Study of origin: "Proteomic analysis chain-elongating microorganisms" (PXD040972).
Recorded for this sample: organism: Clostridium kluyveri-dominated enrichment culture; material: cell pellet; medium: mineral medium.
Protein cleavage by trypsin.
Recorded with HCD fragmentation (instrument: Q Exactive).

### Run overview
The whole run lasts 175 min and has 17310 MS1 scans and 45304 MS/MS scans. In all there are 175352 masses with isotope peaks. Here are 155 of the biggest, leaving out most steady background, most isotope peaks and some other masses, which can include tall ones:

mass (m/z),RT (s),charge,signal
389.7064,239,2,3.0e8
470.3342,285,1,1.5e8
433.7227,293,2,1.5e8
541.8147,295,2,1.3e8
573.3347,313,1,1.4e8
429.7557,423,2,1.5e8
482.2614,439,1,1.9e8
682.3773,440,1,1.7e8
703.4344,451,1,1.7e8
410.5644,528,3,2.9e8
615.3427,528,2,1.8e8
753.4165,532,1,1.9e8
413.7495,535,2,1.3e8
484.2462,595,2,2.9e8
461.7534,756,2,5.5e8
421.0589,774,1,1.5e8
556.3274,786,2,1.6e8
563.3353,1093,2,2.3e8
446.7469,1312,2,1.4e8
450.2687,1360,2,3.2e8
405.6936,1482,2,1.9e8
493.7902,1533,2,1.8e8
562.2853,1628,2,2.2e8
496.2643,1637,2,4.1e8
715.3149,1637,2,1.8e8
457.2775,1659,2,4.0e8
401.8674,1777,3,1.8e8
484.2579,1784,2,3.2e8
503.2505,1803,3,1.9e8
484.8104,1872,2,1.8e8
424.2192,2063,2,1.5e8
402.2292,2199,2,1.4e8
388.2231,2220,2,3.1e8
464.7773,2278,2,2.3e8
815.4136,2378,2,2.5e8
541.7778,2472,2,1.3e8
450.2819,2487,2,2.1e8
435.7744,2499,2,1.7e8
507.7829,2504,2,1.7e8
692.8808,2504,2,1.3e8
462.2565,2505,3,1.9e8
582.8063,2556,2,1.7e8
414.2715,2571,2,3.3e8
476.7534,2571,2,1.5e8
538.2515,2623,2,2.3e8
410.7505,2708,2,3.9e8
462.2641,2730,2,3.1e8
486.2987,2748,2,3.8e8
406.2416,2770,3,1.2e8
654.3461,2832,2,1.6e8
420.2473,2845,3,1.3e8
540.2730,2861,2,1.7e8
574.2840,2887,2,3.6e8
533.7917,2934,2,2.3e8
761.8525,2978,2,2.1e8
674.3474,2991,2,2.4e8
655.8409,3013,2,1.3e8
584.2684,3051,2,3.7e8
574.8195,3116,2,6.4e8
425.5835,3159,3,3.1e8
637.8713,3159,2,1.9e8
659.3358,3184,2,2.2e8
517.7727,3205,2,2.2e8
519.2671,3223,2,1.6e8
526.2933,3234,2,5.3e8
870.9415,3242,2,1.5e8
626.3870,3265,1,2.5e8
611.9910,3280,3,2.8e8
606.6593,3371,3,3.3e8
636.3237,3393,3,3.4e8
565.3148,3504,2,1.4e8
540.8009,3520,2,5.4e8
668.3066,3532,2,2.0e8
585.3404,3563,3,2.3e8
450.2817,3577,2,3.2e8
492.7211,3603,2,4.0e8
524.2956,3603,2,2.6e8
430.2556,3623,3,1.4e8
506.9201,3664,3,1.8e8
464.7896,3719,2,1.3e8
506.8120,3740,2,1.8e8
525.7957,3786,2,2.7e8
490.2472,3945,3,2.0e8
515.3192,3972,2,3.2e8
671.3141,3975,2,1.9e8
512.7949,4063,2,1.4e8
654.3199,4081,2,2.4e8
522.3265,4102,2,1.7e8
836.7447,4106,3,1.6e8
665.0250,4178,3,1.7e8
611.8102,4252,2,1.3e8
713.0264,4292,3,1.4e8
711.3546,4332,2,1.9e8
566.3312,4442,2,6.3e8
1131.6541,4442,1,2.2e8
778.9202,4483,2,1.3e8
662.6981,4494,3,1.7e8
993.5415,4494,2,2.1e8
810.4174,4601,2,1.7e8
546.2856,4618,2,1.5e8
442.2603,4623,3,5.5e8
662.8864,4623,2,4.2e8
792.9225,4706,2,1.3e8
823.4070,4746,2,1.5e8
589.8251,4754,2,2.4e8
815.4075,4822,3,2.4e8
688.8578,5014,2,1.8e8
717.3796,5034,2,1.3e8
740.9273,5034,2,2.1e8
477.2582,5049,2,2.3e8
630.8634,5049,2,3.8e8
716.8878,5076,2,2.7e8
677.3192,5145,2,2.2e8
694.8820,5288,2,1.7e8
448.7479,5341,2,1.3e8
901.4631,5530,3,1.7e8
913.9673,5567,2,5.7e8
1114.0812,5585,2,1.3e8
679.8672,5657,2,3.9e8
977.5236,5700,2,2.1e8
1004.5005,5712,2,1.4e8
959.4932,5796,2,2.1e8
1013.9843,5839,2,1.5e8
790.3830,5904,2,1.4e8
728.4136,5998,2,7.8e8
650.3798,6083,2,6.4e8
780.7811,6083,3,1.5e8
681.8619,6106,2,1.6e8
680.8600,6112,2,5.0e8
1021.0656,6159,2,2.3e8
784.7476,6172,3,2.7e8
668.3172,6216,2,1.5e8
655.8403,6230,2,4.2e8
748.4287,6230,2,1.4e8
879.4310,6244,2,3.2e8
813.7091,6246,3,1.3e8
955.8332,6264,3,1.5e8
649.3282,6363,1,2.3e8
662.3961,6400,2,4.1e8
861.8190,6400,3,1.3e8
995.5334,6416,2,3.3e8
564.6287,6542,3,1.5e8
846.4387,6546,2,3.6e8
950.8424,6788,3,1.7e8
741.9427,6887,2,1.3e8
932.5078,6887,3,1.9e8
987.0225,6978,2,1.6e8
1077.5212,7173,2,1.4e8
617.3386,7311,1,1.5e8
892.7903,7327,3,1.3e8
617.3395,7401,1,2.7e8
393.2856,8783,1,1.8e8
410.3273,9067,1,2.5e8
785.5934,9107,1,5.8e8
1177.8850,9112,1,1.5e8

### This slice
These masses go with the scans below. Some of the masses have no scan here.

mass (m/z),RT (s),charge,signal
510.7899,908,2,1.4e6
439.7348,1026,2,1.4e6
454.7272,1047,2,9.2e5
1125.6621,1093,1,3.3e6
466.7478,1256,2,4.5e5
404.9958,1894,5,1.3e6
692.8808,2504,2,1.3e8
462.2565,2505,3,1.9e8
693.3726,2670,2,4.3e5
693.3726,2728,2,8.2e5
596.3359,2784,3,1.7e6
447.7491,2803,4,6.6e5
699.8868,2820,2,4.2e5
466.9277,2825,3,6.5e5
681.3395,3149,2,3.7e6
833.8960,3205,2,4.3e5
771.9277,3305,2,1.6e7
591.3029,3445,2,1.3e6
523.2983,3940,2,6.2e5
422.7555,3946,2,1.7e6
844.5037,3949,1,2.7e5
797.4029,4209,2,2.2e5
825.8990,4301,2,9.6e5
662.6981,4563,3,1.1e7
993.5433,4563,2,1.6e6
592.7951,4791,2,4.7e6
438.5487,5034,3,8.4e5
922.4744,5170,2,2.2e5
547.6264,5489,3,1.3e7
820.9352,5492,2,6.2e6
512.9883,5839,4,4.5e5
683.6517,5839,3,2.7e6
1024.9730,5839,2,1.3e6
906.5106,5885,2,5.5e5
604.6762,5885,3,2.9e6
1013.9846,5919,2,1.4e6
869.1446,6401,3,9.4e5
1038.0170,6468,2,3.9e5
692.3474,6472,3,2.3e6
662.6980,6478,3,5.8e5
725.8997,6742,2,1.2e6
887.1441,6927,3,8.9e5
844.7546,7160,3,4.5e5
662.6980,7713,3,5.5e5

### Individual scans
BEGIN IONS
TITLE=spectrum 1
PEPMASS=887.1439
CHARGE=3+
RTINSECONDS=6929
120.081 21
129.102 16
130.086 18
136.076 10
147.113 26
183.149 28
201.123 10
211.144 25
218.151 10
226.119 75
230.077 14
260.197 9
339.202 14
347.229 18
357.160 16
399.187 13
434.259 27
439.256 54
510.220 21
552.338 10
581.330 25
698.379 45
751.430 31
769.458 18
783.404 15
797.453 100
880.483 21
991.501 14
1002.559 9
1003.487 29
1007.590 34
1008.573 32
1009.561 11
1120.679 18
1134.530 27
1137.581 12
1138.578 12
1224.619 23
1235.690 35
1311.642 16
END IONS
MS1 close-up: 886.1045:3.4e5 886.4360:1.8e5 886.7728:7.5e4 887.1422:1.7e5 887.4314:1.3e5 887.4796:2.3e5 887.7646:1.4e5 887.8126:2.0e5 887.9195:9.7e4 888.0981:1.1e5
Call: RIIGEEVPLIDLSSEQEGLFSSIK
Chance of being right: 0.99
Peak annotations:
120.081 → Imm-F
129.102 → y1-H2O
130.086 → y1-NH3
147.113 → y1
183.149 → PL-CO internal
201.123 → LS internal
211.144 → PL internal
260.197 → y2
339.202 → y6-NH3++
347.229 → y3
434.259 → y4
439.256 → EVPL internal
552.338 → PLIDL internal
581.330 → y5
698.379 → b6
751.430 → y7
769.458 → a7
797.453 → b7
880.483 → y8
991.501 → y9-NH3
1007.590 → b9
1120.679 → b10
1137.581 → y10
1138.578 → y10 isotope
1224.619 → y11
1235.690 → b11
1311.642 → y12

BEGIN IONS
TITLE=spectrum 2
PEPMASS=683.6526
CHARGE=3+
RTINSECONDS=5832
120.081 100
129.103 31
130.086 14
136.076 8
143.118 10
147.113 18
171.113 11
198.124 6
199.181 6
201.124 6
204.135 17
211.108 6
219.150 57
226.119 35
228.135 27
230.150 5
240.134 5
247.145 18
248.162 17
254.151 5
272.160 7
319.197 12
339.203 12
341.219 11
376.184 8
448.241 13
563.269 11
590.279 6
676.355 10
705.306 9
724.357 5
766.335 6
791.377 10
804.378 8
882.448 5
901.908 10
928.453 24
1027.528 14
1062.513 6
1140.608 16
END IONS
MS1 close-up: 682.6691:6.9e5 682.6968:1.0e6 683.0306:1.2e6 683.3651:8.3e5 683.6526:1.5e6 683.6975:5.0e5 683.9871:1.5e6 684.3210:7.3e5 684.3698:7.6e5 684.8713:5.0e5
Call: VFTGLTADC[+57.0215]TGLDIDEATK, carrying a sodium ion in place of a proton (+21.982 Da) at an undetermined site
Chance of being right: 0.90
Peak annotations:
120.081 → Imm-F
129.103 → y1-H2O
130.086 → y1-NH3
143.118 → GL-CO internal
147.113 → y1
171.113 → GL internal
219.150 → a2
230.150 → y2-H2O
247.145 → b2
248.162 → y2
254.151 → TGL-H2O internal
272.160 → TGL internal
319.197 → y3
448.241 → y4
563.269 → y5
676.355 → y6
766.335 → y14++
791.377 → y7
901.908 → y17++
1062.513 → y10

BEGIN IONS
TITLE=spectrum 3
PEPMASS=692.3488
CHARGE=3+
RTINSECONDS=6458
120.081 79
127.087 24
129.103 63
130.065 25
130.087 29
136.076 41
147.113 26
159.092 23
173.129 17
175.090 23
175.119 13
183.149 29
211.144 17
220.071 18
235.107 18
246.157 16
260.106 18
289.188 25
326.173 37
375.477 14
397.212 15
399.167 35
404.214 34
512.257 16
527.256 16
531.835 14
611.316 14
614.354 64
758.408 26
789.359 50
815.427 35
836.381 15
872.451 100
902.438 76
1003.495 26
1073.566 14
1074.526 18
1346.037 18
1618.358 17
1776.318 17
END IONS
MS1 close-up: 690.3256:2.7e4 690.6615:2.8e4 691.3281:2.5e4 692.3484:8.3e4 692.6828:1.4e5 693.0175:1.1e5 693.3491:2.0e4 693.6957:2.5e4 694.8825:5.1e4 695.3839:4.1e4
Call: DFKPDWIVAMGGGSPIDAAK
Chance of being right: 0.99
Peak annotations:
120.081 → Imm-F
129.103 → y1-H2O
130.087 → y1-NH3
147.113 → y1
159.092 → Imm-W
183.149 → PI-CO internal
211.144 → PI internal
235.107 → a2
260.106 → AMG internal
289.188 → y3
326.173 → PID internal
397.212 → PIDA internal
399.167 → PDW internal
404.214 → y4
611.316 → PDWIV internal
614.354 → y6
758.408 → y8
789.359 → b6
815.427 → y9
872.451 → y10
902.438 → b7
1003.495 → y11
1074.526 → y12

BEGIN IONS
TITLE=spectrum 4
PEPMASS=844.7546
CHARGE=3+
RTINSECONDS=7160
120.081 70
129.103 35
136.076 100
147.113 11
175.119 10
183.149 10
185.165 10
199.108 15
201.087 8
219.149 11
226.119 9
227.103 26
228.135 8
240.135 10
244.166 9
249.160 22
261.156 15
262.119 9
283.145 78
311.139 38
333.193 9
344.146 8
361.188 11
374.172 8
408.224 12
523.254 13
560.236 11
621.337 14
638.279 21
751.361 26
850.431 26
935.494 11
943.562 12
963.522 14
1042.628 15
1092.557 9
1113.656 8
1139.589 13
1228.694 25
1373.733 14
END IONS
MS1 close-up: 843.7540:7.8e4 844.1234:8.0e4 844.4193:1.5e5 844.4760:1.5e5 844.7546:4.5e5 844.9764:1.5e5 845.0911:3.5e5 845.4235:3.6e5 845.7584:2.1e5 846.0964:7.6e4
Call: FYIGYEEKEPLAEIVLDDFNK
Chance of being right: 0.99
Peak annotations:
120.081 → Imm-F
129.103 → y1-H2O
136.076 → Imm-Y
147.113 → y1
199.108 → EP-CO internal
201.087 → AE internal
227.103 → EP internal
261.156 → y2
262.119 → FN internal
283.145 → a2
311.139 → b2
344.146 → LDD internal
408.224 → y3
523.254 → y4
638.279 → y5
751.361 → y6
850.431 → y7
963.522 → y8
1092.557 → y9
1373.733 → y12

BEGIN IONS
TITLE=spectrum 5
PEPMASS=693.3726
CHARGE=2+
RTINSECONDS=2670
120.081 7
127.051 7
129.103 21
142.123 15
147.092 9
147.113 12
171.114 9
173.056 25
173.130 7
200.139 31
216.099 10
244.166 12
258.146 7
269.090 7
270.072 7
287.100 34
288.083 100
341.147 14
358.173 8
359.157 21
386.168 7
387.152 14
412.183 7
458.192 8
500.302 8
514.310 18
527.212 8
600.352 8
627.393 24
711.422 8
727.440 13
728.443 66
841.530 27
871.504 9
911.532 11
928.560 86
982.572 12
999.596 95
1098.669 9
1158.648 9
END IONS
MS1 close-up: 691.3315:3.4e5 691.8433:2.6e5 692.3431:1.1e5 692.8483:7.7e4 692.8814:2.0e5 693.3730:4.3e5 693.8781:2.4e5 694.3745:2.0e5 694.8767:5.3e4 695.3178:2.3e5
Call: DGN[+0.9840]VASITLNRPK
Chance of being right: 0.98
Peak annotations:
129.103 → y1-H2O
147.113 → y1
171.114 → VA internal
173.056 → b2
244.166 → y2
258.146 → VAS internal
270.072 → b3-H2O
288.083 → b3
359.157 → a4
387.152 → b4
458.192 → b5
500.302 → y9++
514.310 → y4
527.212 → b6-H2O
627.393 → y5
711.422 → y6-NH3
728.443 → y6
841.530 → y7
911.532 → y8-NH3
928.560 → y8
982.572 → y9-NH3
999.596 → y9
1098.669 → y10

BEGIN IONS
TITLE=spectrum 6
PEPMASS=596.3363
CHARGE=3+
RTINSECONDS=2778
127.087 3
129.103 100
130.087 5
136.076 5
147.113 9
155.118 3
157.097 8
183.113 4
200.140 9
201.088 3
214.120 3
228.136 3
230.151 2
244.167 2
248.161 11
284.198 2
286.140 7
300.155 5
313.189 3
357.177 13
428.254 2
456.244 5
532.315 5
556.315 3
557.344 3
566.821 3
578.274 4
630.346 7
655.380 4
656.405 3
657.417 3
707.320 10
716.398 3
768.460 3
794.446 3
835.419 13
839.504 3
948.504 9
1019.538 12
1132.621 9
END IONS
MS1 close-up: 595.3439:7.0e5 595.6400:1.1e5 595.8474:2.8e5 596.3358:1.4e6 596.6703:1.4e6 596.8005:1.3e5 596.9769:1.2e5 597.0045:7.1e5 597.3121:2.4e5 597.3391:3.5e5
Call: AKGVEAVLAIKENSETK
Chance of being right: 0.99
Peak annotations:
129.103 → y1-H2O
130.087 → y1-NH3
147.113 → y1
183.113 → b2-NH3
200.140 → b2
230.151 → y2-H2O
248.161 → y2
284.198 → AVL internal
286.140 → GVE internal
300.155 → VEA internal
357.177 → GVEA internal
556.315 → b6
566.821 → y10++
578.274 → y5
655.380 → b7
707.320 → y6
716.398 → y13++
768.460 → b8
794.446 → y15++
835.419 → y7
839.504 → b9
948.504 → y8
1019.538 → y9
1132.621 → y10

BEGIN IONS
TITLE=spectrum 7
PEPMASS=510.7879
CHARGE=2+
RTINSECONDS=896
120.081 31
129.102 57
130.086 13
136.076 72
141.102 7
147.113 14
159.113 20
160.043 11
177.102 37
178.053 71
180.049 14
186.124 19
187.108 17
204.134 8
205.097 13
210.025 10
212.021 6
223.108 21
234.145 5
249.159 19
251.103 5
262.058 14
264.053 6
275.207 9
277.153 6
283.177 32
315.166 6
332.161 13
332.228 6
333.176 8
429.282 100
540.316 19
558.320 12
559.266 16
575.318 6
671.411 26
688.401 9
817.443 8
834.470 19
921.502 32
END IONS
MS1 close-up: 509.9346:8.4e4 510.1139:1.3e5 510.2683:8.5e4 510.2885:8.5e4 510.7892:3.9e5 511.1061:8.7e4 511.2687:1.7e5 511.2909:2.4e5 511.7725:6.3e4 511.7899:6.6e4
Call: VSYIEPGKK
Chance of being right: 0.99
Peak annotations:
129.102 → y1-H2O
130.086 → y1-NH3
136.076 → Imm-Y
147.113 → y1
159.113 → a2
186.124 → GK internal
187.108 → b2
223.108 → SY-CO internal
249.159 → YI-CO internal
251.103 → SY internal
275.207 → y2
277.153 → YI internal
283.177 → PGK internal
332.161 → b3-H2O
332.228 → y3
429.282 → y4
540.316 → y5-H2O
558.320 → y5
671.411 → y6
817.443 → y7-NH3
834.470 → y7
921.502 → y8

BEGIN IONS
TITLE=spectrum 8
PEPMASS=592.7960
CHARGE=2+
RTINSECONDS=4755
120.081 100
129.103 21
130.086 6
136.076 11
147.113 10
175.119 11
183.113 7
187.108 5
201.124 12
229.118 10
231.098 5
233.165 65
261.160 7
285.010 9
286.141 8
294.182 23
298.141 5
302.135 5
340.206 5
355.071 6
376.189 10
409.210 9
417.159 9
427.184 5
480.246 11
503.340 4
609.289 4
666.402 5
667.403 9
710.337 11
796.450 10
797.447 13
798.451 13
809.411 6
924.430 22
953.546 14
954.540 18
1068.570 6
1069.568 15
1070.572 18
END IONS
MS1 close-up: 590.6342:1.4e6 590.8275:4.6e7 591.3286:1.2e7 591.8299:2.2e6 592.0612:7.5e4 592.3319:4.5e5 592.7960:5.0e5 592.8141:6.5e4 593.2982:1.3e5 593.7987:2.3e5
Call: FIDVTEADFK
Chance of being right: 0.99
Peak annotations:
120.081 → Imm-F
129.103 → y1-H2O
130.086 → y1-NH3
147.113 → y1
183.113 → VT-H2O internal
201.124 → VT internal
229.118 → ID internal
231.098 → TE internal
233.165 → a2
261.160 → b2
294.182 → y2
302.135 → TEA internal
376.189 → b3
409.210 → y3
417.159 → TEAD internal
480.246 → y4
609.289 → y5
710.337 → y6
809.411 → y7
924.430 → y8

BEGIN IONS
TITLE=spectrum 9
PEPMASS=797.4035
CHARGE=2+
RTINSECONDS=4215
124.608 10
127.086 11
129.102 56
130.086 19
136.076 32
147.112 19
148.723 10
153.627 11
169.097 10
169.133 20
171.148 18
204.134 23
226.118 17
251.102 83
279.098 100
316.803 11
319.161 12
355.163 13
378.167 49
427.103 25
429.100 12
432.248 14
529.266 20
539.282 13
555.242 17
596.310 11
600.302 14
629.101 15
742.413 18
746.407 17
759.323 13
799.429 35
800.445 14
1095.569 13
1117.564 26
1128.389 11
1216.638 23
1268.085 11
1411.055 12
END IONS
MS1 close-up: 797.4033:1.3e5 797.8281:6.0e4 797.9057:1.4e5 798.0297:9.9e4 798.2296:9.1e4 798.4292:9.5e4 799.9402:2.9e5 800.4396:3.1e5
Call: DYVVEELKEDNIK
Chance of being right: 0.90
Peak annotations:
129.102 → y1-H2O
130.086 → y1-NH3
136.076 → Imm-Y
147.112 → y1
251.102 → a2
279.098 → b2
378.167 → b3
600.302 → y5-H2O
746.407 → y6
1117.564 → y9
1216.638 → y10

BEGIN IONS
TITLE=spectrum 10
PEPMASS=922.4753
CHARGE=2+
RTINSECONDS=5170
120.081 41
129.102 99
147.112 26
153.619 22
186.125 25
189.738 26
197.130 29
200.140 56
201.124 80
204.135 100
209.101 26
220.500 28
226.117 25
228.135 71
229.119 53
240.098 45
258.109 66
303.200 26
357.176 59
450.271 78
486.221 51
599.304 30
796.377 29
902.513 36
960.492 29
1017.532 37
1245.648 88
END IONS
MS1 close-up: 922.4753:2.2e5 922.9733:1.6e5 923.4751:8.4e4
Call: no peptide assigned

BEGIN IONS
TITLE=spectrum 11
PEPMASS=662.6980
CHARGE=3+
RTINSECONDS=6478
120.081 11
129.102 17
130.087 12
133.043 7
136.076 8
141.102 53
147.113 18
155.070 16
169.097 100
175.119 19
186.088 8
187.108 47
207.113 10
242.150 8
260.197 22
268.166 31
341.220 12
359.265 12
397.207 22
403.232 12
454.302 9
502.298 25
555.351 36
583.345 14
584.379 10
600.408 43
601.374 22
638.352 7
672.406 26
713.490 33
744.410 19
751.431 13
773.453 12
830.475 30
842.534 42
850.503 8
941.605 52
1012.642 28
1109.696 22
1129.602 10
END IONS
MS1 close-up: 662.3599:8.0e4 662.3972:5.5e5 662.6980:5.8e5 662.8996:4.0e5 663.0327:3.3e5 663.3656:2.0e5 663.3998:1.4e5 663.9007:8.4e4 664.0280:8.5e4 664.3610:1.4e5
Call: KGLATLC[+57.0215]IGGGQGTAVVVER
Chance of being right: 0.99
Peak annotations:
133.043 → Imm-C(cam)
141.102 → b3-H2O++
169.097 → b2-NH3
175.119 → y1
242.150 → GLA internal
403.232 → y3
502.298 → y4
584.379 → b6
601.374 → y5
672.406 → y6
744.410 → b7
773.453 → y7
830.475 → y8
1129.602 → y12

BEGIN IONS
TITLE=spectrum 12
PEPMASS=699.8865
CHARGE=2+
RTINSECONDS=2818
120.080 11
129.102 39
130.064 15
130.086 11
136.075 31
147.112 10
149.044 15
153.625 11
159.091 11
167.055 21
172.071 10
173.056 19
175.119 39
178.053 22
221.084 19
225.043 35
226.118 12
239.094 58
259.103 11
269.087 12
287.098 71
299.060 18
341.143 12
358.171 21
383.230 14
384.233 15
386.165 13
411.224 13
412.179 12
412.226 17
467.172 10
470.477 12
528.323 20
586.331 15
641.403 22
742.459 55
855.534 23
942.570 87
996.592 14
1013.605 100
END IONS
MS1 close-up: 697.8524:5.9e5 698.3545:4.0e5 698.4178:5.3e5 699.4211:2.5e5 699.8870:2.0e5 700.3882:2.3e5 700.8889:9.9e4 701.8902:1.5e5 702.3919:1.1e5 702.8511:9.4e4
Call: DGNVASITLNR[+14.0157]PK
Chance of being right: 0.85
Peak annotations:
129.102 → y1-H2O
130.086 → y1-NH3
147.112 → y1
172.071 → GN internal
173.056 → b2
259.103 → a3
269.087 → b3-H2O
287.098 → b3
358.171 → a4
386.165 → b4
528.323 → y4
641.403 → y5
742.459 → y6
855.534 → y7
942.570 → y8
1013.605 → y9

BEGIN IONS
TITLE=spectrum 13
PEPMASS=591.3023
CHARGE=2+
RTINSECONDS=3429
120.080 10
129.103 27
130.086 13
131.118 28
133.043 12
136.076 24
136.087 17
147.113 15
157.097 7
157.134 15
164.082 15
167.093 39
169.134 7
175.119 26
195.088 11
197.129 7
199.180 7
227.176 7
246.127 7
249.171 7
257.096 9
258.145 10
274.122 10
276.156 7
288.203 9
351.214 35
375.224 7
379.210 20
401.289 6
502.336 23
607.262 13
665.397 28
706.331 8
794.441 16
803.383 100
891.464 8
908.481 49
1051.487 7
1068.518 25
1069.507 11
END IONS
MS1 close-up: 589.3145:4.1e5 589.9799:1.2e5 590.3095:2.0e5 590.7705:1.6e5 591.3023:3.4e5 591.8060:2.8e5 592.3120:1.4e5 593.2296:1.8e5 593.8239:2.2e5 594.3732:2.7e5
Call: IC[+57.0215]NEYTLIR
Chance of being right: 0.99
Peak annotations:
133.043 → Imm-C(cam)
136.076 → Imm-Y
175.119 → y1
246.127 → a2
274.122 → b2
288.203 → y2
401.289 → y3
502.336 → y4
665.397 → y5
794.441 → y6
891.464 → y7-NH3
908.481 → y7
1051.487 → y8-NH3
1068.518 → y8

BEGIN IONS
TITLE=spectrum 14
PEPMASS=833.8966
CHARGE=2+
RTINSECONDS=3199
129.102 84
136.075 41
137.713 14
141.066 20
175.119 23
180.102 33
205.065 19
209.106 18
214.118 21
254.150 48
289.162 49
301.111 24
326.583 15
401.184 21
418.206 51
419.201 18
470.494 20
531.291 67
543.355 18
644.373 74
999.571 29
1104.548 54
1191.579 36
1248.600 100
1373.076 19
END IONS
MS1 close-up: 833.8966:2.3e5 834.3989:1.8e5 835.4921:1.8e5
Call: ASLM[+15.9949]GSSC[+57.0215]NVIIENR
Chance of being right: 0.99
Peak annotations:
141.066 → b2-H2O
175.119 → y1
205.065 → M[+15.9949]G internal
214.118 → NV internal
254.150 → b3-H2O
289.162 → y2
401.184 → b4-H2O
418.206 → y3
419.201 → b4
531.291 → y4
644.373 → y5
1104.548 → y9
1191.579 → y10
1248.600 → y11

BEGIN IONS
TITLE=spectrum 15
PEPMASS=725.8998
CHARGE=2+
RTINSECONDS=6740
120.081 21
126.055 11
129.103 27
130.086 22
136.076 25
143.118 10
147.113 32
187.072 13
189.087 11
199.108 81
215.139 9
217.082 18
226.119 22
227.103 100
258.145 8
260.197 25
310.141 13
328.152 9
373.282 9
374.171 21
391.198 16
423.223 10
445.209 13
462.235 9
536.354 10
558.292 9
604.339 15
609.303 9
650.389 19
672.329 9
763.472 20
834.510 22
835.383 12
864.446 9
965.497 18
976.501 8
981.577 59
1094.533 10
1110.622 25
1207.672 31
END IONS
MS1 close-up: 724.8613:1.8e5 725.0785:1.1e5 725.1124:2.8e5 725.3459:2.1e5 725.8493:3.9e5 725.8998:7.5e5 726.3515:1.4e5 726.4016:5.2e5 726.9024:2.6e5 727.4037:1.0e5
Call: GSVPEFALNYILK
Chance of being right: 0.99
Peak annotations:
120.081 → Imm-F
129.103 → y1-H2O
130.086 → y1-NH3
136.076 → Imm-Y
147.113 → y1
199.108 → PE-CO internal
226.119 → b3-H2O
227.103 → PE internal
260.197 → y2
373.282 → y3
374.171 → PEF internal
391.198 → LNY internal
445.209 → PEFA internal
462.235 → ALNY internal
558.292 → PEFAL internal
604.339 → y10++
650.389 → y5
763.472 → y6
834.510 → y7
981.577 → y8
1110.622 → y9
1207.672 → y10

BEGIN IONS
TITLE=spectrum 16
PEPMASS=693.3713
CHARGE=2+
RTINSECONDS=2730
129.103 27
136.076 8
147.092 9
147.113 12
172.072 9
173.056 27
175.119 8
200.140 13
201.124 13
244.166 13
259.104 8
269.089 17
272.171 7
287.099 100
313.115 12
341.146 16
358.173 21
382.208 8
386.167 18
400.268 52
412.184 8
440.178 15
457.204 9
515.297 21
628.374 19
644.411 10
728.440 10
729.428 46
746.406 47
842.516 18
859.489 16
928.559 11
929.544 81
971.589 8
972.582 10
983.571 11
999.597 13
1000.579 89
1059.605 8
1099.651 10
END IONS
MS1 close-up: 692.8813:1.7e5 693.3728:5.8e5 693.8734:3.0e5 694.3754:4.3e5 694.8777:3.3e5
Same precursor as scan 5. A modification may sit on another residue here, which would move the fragments between the two sites. The peaks in common include that scan's b2, y1 and y2.
Call: DGNVASITLN[+0.9840]RPK
Chance of being right: 0.99
Peak annotations:
129.103 → y1-H2O
147.113 → y1
172.072 → GN internal
173.056 → b2
201.124 → SI internal
244.166 → y2
259.104 → a3
269.089 → b3-H2O
287.099 → b3
358.173 → a4
386.167 → b4
400.268 → y3
440.178 → b5-NH3
457.204 → b5
515.297 → y4
628.374 → y5
729.428 → y6
842.516 → y7
929.544 → y8
1000.579 → y9
1099.651 → y10

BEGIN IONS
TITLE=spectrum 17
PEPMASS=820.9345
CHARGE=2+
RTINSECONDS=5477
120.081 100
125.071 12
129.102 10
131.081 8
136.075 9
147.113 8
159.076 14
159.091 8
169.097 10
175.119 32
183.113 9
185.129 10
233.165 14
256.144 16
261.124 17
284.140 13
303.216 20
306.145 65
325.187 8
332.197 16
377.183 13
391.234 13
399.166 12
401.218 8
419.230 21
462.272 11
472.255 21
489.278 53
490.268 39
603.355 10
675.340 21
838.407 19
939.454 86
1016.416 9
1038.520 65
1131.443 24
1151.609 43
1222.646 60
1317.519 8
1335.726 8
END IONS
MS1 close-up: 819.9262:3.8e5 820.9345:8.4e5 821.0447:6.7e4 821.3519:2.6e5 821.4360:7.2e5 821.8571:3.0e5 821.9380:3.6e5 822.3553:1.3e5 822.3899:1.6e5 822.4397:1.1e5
Call: SAFIALVTYADGEKR
Chance of being right: 0.99
Peak annotations:
120.081 → Imm-F
131.081 → a2
136.075 → Imm-Y
159.076 → b2
175.119 → y1
185.129 → IA internal
303.216 → y2
306.145 → b3
332.197 → AFI internal
391.234 → a4
401.218 → b4-H2O
419.230 → b4
462.272 → a5
472.255 → b5-H2O
489.278 → y4
490.268 → b5
603.355 → b6
675.340 → y6
838.407 → y7
939.454 → y8
1038.520 → y9
1151.609 → y10
1222.646 → y11
1335.726 → y12

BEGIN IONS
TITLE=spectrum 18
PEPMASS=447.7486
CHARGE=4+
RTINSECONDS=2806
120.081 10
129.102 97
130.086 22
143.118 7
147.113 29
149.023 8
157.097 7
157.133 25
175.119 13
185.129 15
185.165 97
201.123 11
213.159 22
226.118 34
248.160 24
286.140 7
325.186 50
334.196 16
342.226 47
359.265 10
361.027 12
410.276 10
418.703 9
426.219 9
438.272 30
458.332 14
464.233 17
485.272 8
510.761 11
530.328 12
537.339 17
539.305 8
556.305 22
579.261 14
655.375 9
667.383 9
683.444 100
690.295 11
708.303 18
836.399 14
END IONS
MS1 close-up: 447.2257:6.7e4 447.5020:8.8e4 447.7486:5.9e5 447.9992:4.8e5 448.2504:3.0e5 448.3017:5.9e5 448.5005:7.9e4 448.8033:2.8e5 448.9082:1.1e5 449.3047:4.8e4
Relative to scan 6, this peptide measures about 0.98 Da heavier. Recurring here: scan 6's b6, b7, y1 and y2. Shifted by that mass: that scan's y5 to 579.261, y6 to 708.303, y7 to 836.399.
Call: AKGVEAVLAIKEN[+0.9840]SETK
Chance of being right: 0.99
Peak annotations:
120.081 → b3-H2O++
129.102 → y1-H2O
130.086 → y1-NH3
147.113 → y1
248.160 → y2
286.140 → GVE internal
418.703 → y7++
464.233 → y4
485.272 → b5
510.761 → y9++
556.305 → b6
579.261 → y5
655.375 → b7
690.295 → y6-H2O
708.303 → y6
836.399 → y7

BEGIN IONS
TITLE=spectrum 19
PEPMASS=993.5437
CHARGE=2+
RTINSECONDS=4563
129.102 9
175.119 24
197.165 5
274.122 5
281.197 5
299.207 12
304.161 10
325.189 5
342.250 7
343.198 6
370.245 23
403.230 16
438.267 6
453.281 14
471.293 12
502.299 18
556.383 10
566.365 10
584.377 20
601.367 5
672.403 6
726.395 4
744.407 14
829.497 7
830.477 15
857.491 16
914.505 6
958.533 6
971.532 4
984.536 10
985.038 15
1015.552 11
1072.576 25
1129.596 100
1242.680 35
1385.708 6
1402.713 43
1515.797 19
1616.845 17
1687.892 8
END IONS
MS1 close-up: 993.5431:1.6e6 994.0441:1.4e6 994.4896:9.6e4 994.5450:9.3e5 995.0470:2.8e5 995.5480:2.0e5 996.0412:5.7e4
Same neutral mass as scan 11, at another charge, but 32 min earlier. The peaks in common include scan 11's b7, y1, y3, y4, y5, y6, y8 and y12.
Call: KGLATLC[+57.0215]IGGGQGTAVVVER
Chance of being right: 0.99
Peak annotations:
175.119 → y1
274.122 → LC[+57.0215] internal
281.197 → b3-H2O
299.207 → b3
304.161 → y2
342.250 → a4
343.198 → GLAT internal
370.245 → b4
403.230 → y3
453.281 → b5-H2O
471.293 → b5
502.299 → y4
556.383 → a6
566.365 → b6-H2O
584.377 → b6
601.367 → y5
672.403 → y6
726.395 → b7-H2O
744.407 → b7
829.497 → a8
830.477 → y8
857.491 → b8
914.505 → b9
958.533 → y9
971.532 → b10
984.536 → parent-H2O++
985.038 → parent-NH3++
1015.552 → y10
1072.576 → y11
1129.596 → y12
1242.680 → y13
1385.708 → b15
1402.713 → y14
1515.797 → y15
1616.845 → y16
1687.892 → y17

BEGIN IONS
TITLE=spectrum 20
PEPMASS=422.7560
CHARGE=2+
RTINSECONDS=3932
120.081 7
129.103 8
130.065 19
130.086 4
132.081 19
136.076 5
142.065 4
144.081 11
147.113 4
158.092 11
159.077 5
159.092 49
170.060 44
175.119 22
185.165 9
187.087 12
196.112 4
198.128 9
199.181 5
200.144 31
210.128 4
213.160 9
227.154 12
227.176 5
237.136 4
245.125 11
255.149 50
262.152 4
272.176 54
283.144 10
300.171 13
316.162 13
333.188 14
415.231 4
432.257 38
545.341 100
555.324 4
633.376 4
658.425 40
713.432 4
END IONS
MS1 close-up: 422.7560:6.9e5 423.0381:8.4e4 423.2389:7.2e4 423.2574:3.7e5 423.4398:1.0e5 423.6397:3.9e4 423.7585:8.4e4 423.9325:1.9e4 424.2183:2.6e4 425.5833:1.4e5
Call: WLLVASR
Chance of being right: 0.99
Peak annotations:
158.092 → y1-NH3
159.077 → AS internal
159.092 → Imm-W
175.119 → y1
185.165 → LV-CO internal
199.181 → LL-CO internal
213.160 → LV internal
227.176 → LL internal
245.125 → y2-NH3
262.152 → y2
272.176 → a2
300.171 → b2
316.162 → y3-NH3
333.188 → y3
415.231 → y4-NH3
432.257 → y4
545.341 → y5
658.425 → y6

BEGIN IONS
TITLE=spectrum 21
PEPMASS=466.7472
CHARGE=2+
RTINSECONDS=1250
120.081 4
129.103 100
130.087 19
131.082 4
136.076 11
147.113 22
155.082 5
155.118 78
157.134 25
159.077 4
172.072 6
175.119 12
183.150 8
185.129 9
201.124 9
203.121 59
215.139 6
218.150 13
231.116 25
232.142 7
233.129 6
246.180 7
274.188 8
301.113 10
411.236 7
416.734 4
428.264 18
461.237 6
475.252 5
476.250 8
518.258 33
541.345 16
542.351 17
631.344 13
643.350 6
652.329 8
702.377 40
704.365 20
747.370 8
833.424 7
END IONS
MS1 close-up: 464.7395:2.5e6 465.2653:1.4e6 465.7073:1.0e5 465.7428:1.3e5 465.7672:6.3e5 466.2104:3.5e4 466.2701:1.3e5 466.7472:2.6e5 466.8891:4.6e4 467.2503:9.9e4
Call: VMAIGNEAK
Chance of being right: 0.99
Peak annotations:
129.103 → y1-H2O
130.087 → y1-NH3
147.113 → y1
201.124 → y2-NH3
203.121 → a2
218.150 → y2
231.116 → b2
301.113 → GNE internal
461.237 → y4
518.258 → y5
631.344 → y6
702.377 → y7
833.424 → y8

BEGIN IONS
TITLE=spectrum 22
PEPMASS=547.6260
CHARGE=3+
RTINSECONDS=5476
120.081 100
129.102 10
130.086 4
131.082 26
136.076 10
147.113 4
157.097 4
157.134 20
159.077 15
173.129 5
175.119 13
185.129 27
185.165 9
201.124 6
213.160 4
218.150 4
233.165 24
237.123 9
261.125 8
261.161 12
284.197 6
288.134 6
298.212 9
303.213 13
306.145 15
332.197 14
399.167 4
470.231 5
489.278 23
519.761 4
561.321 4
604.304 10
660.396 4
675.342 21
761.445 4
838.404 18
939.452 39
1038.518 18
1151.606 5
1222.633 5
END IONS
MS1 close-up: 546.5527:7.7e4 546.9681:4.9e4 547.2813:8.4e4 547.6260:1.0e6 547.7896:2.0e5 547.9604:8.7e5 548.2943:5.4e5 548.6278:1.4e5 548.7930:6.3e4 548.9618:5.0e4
Same neutral mass as scan 17, at another charge and at about the same time. Shared peaks include that scan's y2, y4, y6, y7, y8, y9, y10 and y11.
Call: SAFIALVTYADGEKR
Chance of being right: 0.99
Peak annotations:
120.081 → Imm-F
131.082 → a2
136.076 → Imm-Y
157.134 → IA-CO internal
159.077 → b2
173.129 → VT-CO internal
175.119 → y1
185.129 → IA internal
185.165 → LV-CO internal
201.124 → VT internal
213.160 → LV internal
233.165 → FI-CO internal
261.161 → FI internal
284.197 → ALV internal
288.134 → b3-H2O
298.212 → IAL internal
303.213 → y2
306.145 → b3
332.197 → AFI internal
470.231 → y8++
489.278 → y4
519.761 → y9++
604.304 → y5
675.342 → y6
838.404 → y7
939.452 → y8
1038.518 → y9
1151.606 → y10
1222.633 → y11

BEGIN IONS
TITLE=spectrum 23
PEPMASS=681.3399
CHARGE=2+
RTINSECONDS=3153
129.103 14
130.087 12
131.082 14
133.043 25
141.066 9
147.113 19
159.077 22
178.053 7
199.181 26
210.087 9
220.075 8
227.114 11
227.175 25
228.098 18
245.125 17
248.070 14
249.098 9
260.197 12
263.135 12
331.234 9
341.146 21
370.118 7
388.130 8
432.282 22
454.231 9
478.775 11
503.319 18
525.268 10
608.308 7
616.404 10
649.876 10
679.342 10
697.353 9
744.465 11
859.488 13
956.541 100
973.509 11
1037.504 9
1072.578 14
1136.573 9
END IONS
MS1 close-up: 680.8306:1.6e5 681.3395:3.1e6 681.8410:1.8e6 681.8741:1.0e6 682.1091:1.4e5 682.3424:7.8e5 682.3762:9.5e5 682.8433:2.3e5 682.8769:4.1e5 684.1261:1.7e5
Call: GTSC[+57.0215]PDQLATALK
Chance of being right: 0.99
Peak annotations:
129.103 → y1-H2O
130.087 → y1-NH3
131.082 → a2
133.043 → Imm-C(cam)
141.066 → b2-H2O
147.113 → y1
159.077 → b2
220.075 → SC[+57.0215]-CO internal
228.098 → b3-H2O
248.070 → SC[+57.0215] internal
260.197 → y2
331.234 → y3
341.146 → PDQ internal
388.130 → b4-H2O
432.282 → y4
454.231 → PDQL internal
478.775 → y9++
503.319 → y5
525.268 → PDQLA internal
616.404 → y6
744.465 → y7
859.488 → y8
956.541 → y9

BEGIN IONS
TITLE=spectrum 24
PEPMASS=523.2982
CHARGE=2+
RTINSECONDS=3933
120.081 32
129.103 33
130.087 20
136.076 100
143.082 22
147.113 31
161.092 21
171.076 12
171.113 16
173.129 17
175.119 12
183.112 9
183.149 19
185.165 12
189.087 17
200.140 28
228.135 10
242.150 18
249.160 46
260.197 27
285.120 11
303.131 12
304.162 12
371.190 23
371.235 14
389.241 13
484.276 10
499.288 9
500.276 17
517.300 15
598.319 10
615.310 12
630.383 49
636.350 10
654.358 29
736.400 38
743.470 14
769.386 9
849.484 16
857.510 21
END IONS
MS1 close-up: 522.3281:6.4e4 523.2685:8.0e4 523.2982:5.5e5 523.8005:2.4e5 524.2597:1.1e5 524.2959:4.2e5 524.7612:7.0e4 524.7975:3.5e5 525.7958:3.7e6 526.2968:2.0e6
Call: STNILQELK
Chance of being right: 0.99
Peak annotations:
129.103 → y1-H2O
130.087 → y1-NH3
147.113 → y1
161.092 → a2
171.076 → b2-H2O
189.087 → b2
260.197 → y2
285.120 → b3-H2O
303.131 → b3
371.190 → LQE internal
389.241 → y3
484.276 → ILQE internal
499.288 → y4-H2O
500.276 → y4-NH3
517.300 → y4
630.383 → y5
743.470 → y6
857.510 → y7

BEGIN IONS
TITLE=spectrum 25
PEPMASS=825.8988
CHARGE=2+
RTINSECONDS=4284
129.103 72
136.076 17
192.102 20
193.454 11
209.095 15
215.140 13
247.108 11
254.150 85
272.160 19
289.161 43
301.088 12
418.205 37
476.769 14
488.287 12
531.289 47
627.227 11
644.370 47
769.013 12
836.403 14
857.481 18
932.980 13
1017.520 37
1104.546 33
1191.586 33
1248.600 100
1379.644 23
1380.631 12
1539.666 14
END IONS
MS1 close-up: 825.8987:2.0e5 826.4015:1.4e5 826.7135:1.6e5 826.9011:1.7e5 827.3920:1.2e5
Compared with scan 14, this peptide measures about 16.00 Da lighter. Shared peaks include that scan's y2, y3, y4, y5, y9, y10 and y11.
Call: ASLMGSSC[+57.0215]NVIIENR
Chance of being right: 0.99
Peak annotations:
254.150 → b3-H2O
272.160 → b3
289.161 → y2
418.205 → y3
531.289 → y4
644.370 → y5
857.481 → y7
1017.520 → y8
1104.546 → y9
1191.586 → y10
1248.600 → y11
1379.644 → y12

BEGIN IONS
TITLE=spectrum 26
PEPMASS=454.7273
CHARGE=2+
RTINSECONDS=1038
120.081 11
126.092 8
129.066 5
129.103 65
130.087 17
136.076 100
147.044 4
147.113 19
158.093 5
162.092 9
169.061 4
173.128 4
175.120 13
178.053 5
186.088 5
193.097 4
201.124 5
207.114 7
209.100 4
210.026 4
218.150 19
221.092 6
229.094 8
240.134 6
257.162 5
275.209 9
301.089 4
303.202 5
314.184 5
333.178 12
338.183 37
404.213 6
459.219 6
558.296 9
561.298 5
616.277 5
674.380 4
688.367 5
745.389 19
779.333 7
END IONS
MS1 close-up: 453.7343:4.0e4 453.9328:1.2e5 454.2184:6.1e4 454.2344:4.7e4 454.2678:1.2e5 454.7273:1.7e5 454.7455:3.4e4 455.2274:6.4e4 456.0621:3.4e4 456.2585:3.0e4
Call: YGGNIADAK
Chance of being right: 0.99
Peak annotations:
129.103 → y1-H2O
130.087 → y1-NH3
136.076 → Imm-Y
147.113 → y1
193.097 → a2
201.124 → y2-NH3
218.150 → y2
221.092 → b2
229.094 → GGN internal
333.178 → y3
404.213 → y4
688.367 → y7
745.389 → y8

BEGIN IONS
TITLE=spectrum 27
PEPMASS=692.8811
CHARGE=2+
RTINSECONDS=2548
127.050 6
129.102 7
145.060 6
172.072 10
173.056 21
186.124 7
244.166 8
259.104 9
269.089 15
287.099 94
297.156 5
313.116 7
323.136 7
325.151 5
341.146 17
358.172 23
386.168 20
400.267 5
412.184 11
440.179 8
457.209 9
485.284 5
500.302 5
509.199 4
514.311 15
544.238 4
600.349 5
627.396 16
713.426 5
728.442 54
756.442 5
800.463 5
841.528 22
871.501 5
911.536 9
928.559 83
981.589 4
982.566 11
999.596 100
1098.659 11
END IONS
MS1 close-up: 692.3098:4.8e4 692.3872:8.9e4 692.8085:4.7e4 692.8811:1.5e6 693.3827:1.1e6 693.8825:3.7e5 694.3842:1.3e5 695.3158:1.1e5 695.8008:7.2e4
Relative to scan 16, the neutral mass is about 0.98 Da lighter. Shared peaks include that scan's b2, b3, b4, b5, y2 and y3. Shifted by that mass: scan 16's y4 to 514.311, y5 to 627.396, y6 to 728.442, y7 to 841.528, y8 to 928.559.
Call: DGNVASITLNRPK
Chance of being right: 0.99
Peak annotations:
129.102 → y1-H2O
145.060 → a2
172.072 → GN internal
173.056 → b2
244.166 → y2
259.104 → a3
269.089 → b3-H2O
287.099 → b3
358.172 → a4
386.168 → b4
400.267 → y3
440.179 → b5-NH3
457.209 → b5
485.284 → TLNR internal
500.302 → y9++
514.311 → y4
544.238 → b6
627.396 → y5
728.442 → y6
841.528 → y7
911.536 → y8-NH3
928.559 → y8
981.589 → y9-H2O
982.566 → y9-NH3
999.596 → y9
1098.659 → y10

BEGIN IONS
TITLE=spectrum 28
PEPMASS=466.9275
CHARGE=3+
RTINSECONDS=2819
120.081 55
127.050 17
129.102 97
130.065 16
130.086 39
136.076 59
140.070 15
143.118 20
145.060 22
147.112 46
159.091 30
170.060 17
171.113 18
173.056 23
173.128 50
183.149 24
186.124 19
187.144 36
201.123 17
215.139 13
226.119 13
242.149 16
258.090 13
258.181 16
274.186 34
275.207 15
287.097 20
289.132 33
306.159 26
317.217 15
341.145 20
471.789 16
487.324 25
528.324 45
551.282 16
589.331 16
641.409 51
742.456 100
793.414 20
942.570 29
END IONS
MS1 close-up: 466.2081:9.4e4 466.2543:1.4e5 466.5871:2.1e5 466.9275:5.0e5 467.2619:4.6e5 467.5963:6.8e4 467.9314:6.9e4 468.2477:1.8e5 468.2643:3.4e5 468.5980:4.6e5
The same neutral mass as scan 12, at another charge and at about the same time. Shared peaks include that scan's b2, b3, y1, y4, y5, y6 and y8.
Call: DGNVASITLNR[+14.0157]PK
Chance of being right: 0.65
Peak annotations:
129.102 → y1-H2O
130.086 → y1-NH3
145.060 → a2
147.112 → y1
173.056 → b2
287.097 → b3
471.789 → y8++
528.324 → y4
641.409 → y5
742.456 → y6
942.570 → y8

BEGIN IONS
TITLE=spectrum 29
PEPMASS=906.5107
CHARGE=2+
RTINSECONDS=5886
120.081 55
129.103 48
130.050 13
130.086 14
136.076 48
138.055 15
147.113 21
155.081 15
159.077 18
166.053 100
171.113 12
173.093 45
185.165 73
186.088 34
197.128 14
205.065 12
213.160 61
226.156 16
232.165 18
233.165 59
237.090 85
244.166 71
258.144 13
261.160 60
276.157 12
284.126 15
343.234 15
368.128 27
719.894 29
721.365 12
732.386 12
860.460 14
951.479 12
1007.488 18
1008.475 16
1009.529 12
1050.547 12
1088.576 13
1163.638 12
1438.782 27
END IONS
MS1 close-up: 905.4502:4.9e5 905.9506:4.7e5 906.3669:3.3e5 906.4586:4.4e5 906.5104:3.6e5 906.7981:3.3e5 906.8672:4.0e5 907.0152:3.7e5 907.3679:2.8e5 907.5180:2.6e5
Call: LFIPGPVEVKEDVLEK
Chance of being right: 0.90
Peak annotations:
120.081 → Imm-F
129.103 → y1-H2O
130.086 → y1-NH3
147.113 → y1
233.165 → a2
258.144 → y2-H2O
261.160 → b2
276.157 → y2
719.894 → y13++
732.386 → y6
860.460 → y7
1088.576 → y9
1438.782 → y13

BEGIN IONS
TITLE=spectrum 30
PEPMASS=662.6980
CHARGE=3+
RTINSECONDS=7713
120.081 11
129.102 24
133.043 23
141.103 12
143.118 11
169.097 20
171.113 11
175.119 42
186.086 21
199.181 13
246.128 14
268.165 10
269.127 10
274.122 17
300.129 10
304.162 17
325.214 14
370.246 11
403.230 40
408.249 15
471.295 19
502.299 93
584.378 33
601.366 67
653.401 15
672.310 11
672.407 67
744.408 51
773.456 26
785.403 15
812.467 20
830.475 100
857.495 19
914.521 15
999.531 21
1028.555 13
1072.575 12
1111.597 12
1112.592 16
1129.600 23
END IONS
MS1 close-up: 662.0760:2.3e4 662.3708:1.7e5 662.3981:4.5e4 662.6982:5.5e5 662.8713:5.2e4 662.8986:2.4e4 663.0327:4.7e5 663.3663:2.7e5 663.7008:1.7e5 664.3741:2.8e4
The same precursor as scan 11, but 21 min later. The peaks in common include that scan's y1, y3, y4, y5, y6, y7, y8 and y12.
Call: KGLATLC[+57.0215]IGGGQGTAVVVER
Chance of being right: 0.99
Peak annotations:
133.043 → Imm-C(cam)
141.103 → b3-H2O++
143.118 → GL-CO internal
169.097 → b2-NH3
171.113 → GL internal
175.119 → y1
186.086 → GQ internal
246.128 → LC[+57.0215]-CO internal
274.122 → LC[+57.0215] internal
300.129 → GGGQ internal
304.162 → y2
370.246 → b4
403.230 → y3
471.295 → b5
502.299 → y4
584.378 → b6
601.366 → y5
672.407 → y6
744.408 → b7
773.456 → y7
812.467 → y8-H2O
830.475 → y8
857.495 → b8
914.521 → b9
1028.555 → b11
1072.575 → y11
1111.597 → y12-H2O
1112.592 → y12-H2O isotope
1129.600 → y12

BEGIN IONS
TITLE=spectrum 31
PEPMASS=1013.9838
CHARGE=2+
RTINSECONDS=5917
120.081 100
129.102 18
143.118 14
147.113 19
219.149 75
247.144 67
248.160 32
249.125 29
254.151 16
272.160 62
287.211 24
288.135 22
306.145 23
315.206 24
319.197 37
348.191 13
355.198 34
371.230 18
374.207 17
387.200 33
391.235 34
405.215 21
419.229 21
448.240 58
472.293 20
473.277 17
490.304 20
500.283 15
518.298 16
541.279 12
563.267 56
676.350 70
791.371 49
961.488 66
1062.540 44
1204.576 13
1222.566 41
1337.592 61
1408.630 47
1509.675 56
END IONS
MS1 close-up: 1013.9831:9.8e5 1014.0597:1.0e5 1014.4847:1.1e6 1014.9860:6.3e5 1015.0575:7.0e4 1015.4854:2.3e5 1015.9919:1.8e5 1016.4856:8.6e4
Compared with scan 2, the neutral mass is about 21.98 Da lighter. Recurring here: scan 2's b2, y1, y2, y3, y4, y5, y6 and y7.
Call: VFTGLTADC[+57.0215]TGLDIDEATK
Chance of being right: 0.99
Peak annotations:
120.081 → Imm-F
129.102 → y1-H2O
147.113 → y1
219.149 → a2
247.144 → b2
248.160 → y2
249.125 → FT internal
254.151 → TGL-H2O internal
272.160 → TGL internal
288.135 → FTG-H2O internal
306.145 → FTG internal
319.197 → y3
348.191 → b3
387.200 → b4-H2O
405.215 → b4
419.229 → FTGL internal
448.240 → y4
490.304 → a5
500.283 → b5-H2O
518.298 → b5
563.267 → y5
676.350 → y6
791.371 → y7
961.488 → y9
1062.540 → y10
1222.566 → y11
1337.592 → y12
1408.630 → y13
1509.675 → y14

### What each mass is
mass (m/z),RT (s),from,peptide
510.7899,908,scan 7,VSYIEPGKK
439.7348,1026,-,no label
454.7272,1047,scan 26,YGGNIADAK
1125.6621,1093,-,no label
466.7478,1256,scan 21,VMAIGNEAK
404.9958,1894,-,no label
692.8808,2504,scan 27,DGNVASITLNRPK
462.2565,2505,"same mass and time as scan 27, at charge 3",DGNVASITLNRPK
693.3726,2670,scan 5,DGN[+0.9840]VASITLNRPK
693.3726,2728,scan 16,DGNVASITLN[+0.9840]RPK
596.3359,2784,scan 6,AKGVEAVLAIKENSETK
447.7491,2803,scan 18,AKGVEAVLAIKEN[+0.9840]SETK
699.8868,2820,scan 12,DGNVASITLNR[+14.0157]PK
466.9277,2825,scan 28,DGNVASITLNR[+14.0157]PK (uncertain)
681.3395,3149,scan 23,GTSC[+57.0215]PDQLATALK
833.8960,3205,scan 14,ASLM[+15.9949]GSSC[+57.0215]NVIIENR
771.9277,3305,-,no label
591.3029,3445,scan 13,IC[+57.0215]NEYTLIR
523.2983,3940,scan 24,STNILQELK
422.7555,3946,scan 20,WLLVASR
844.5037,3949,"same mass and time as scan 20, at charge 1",WLLVASR
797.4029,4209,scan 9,DYVVEELKEDNIK
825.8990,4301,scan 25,ASLMGSSC[+57.0215]NVIIENR
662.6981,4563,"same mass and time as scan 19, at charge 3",KGLATLC[+57.0215]IGGGQGTAVVVER
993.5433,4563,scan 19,KGLATLC[+57.0215]IGGGQGTAVVVER
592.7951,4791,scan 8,FIDVTEADFK
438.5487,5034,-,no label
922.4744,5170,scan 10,no label
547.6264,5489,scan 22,SAFIALVTYADGEKR
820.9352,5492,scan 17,SAFIALVTYADGEKR
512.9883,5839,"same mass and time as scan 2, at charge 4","VFTGLTADC[+57.0215]TGLDIDEATK and a sodium ion in place of a proton (+21.982 Da), position not fixed by the fragments"
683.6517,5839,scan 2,"VFTGLTADC[+57.0215]TGLDIDEATK plus a sodium ion in place of a proton (+21.982 Da), site not determined"
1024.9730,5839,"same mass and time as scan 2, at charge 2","VFTGLTADC[+57.0215]TGLDIDEATK, carrying a sodium ion in place of a proton (+21.982 Da) at an undetermined site"
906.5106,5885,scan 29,LFIPGPVEVKEDVLEK
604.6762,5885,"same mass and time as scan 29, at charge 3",LFIPGPVEVKEDVLEK
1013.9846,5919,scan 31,VFTGLTADC[+57.0215]TGLDIDEATK
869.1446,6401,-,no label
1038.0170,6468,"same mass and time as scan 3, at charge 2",DFKPDWIVAMGGGSPIDAAK
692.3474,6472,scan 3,DFKPDWIVAMGGGSPIDAAK
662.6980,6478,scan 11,KGLATLC[+57.0215]IGGGQGTAVVVER
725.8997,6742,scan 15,GSVPEFALNYILK
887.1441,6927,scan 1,RIIGEEVPLIDLSSEQEGLFSSIK
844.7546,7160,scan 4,FYIGYEEKEPLAEIVLDDFNK
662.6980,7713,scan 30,KGLATLC[+57.0215]IGGGQGTAVVVER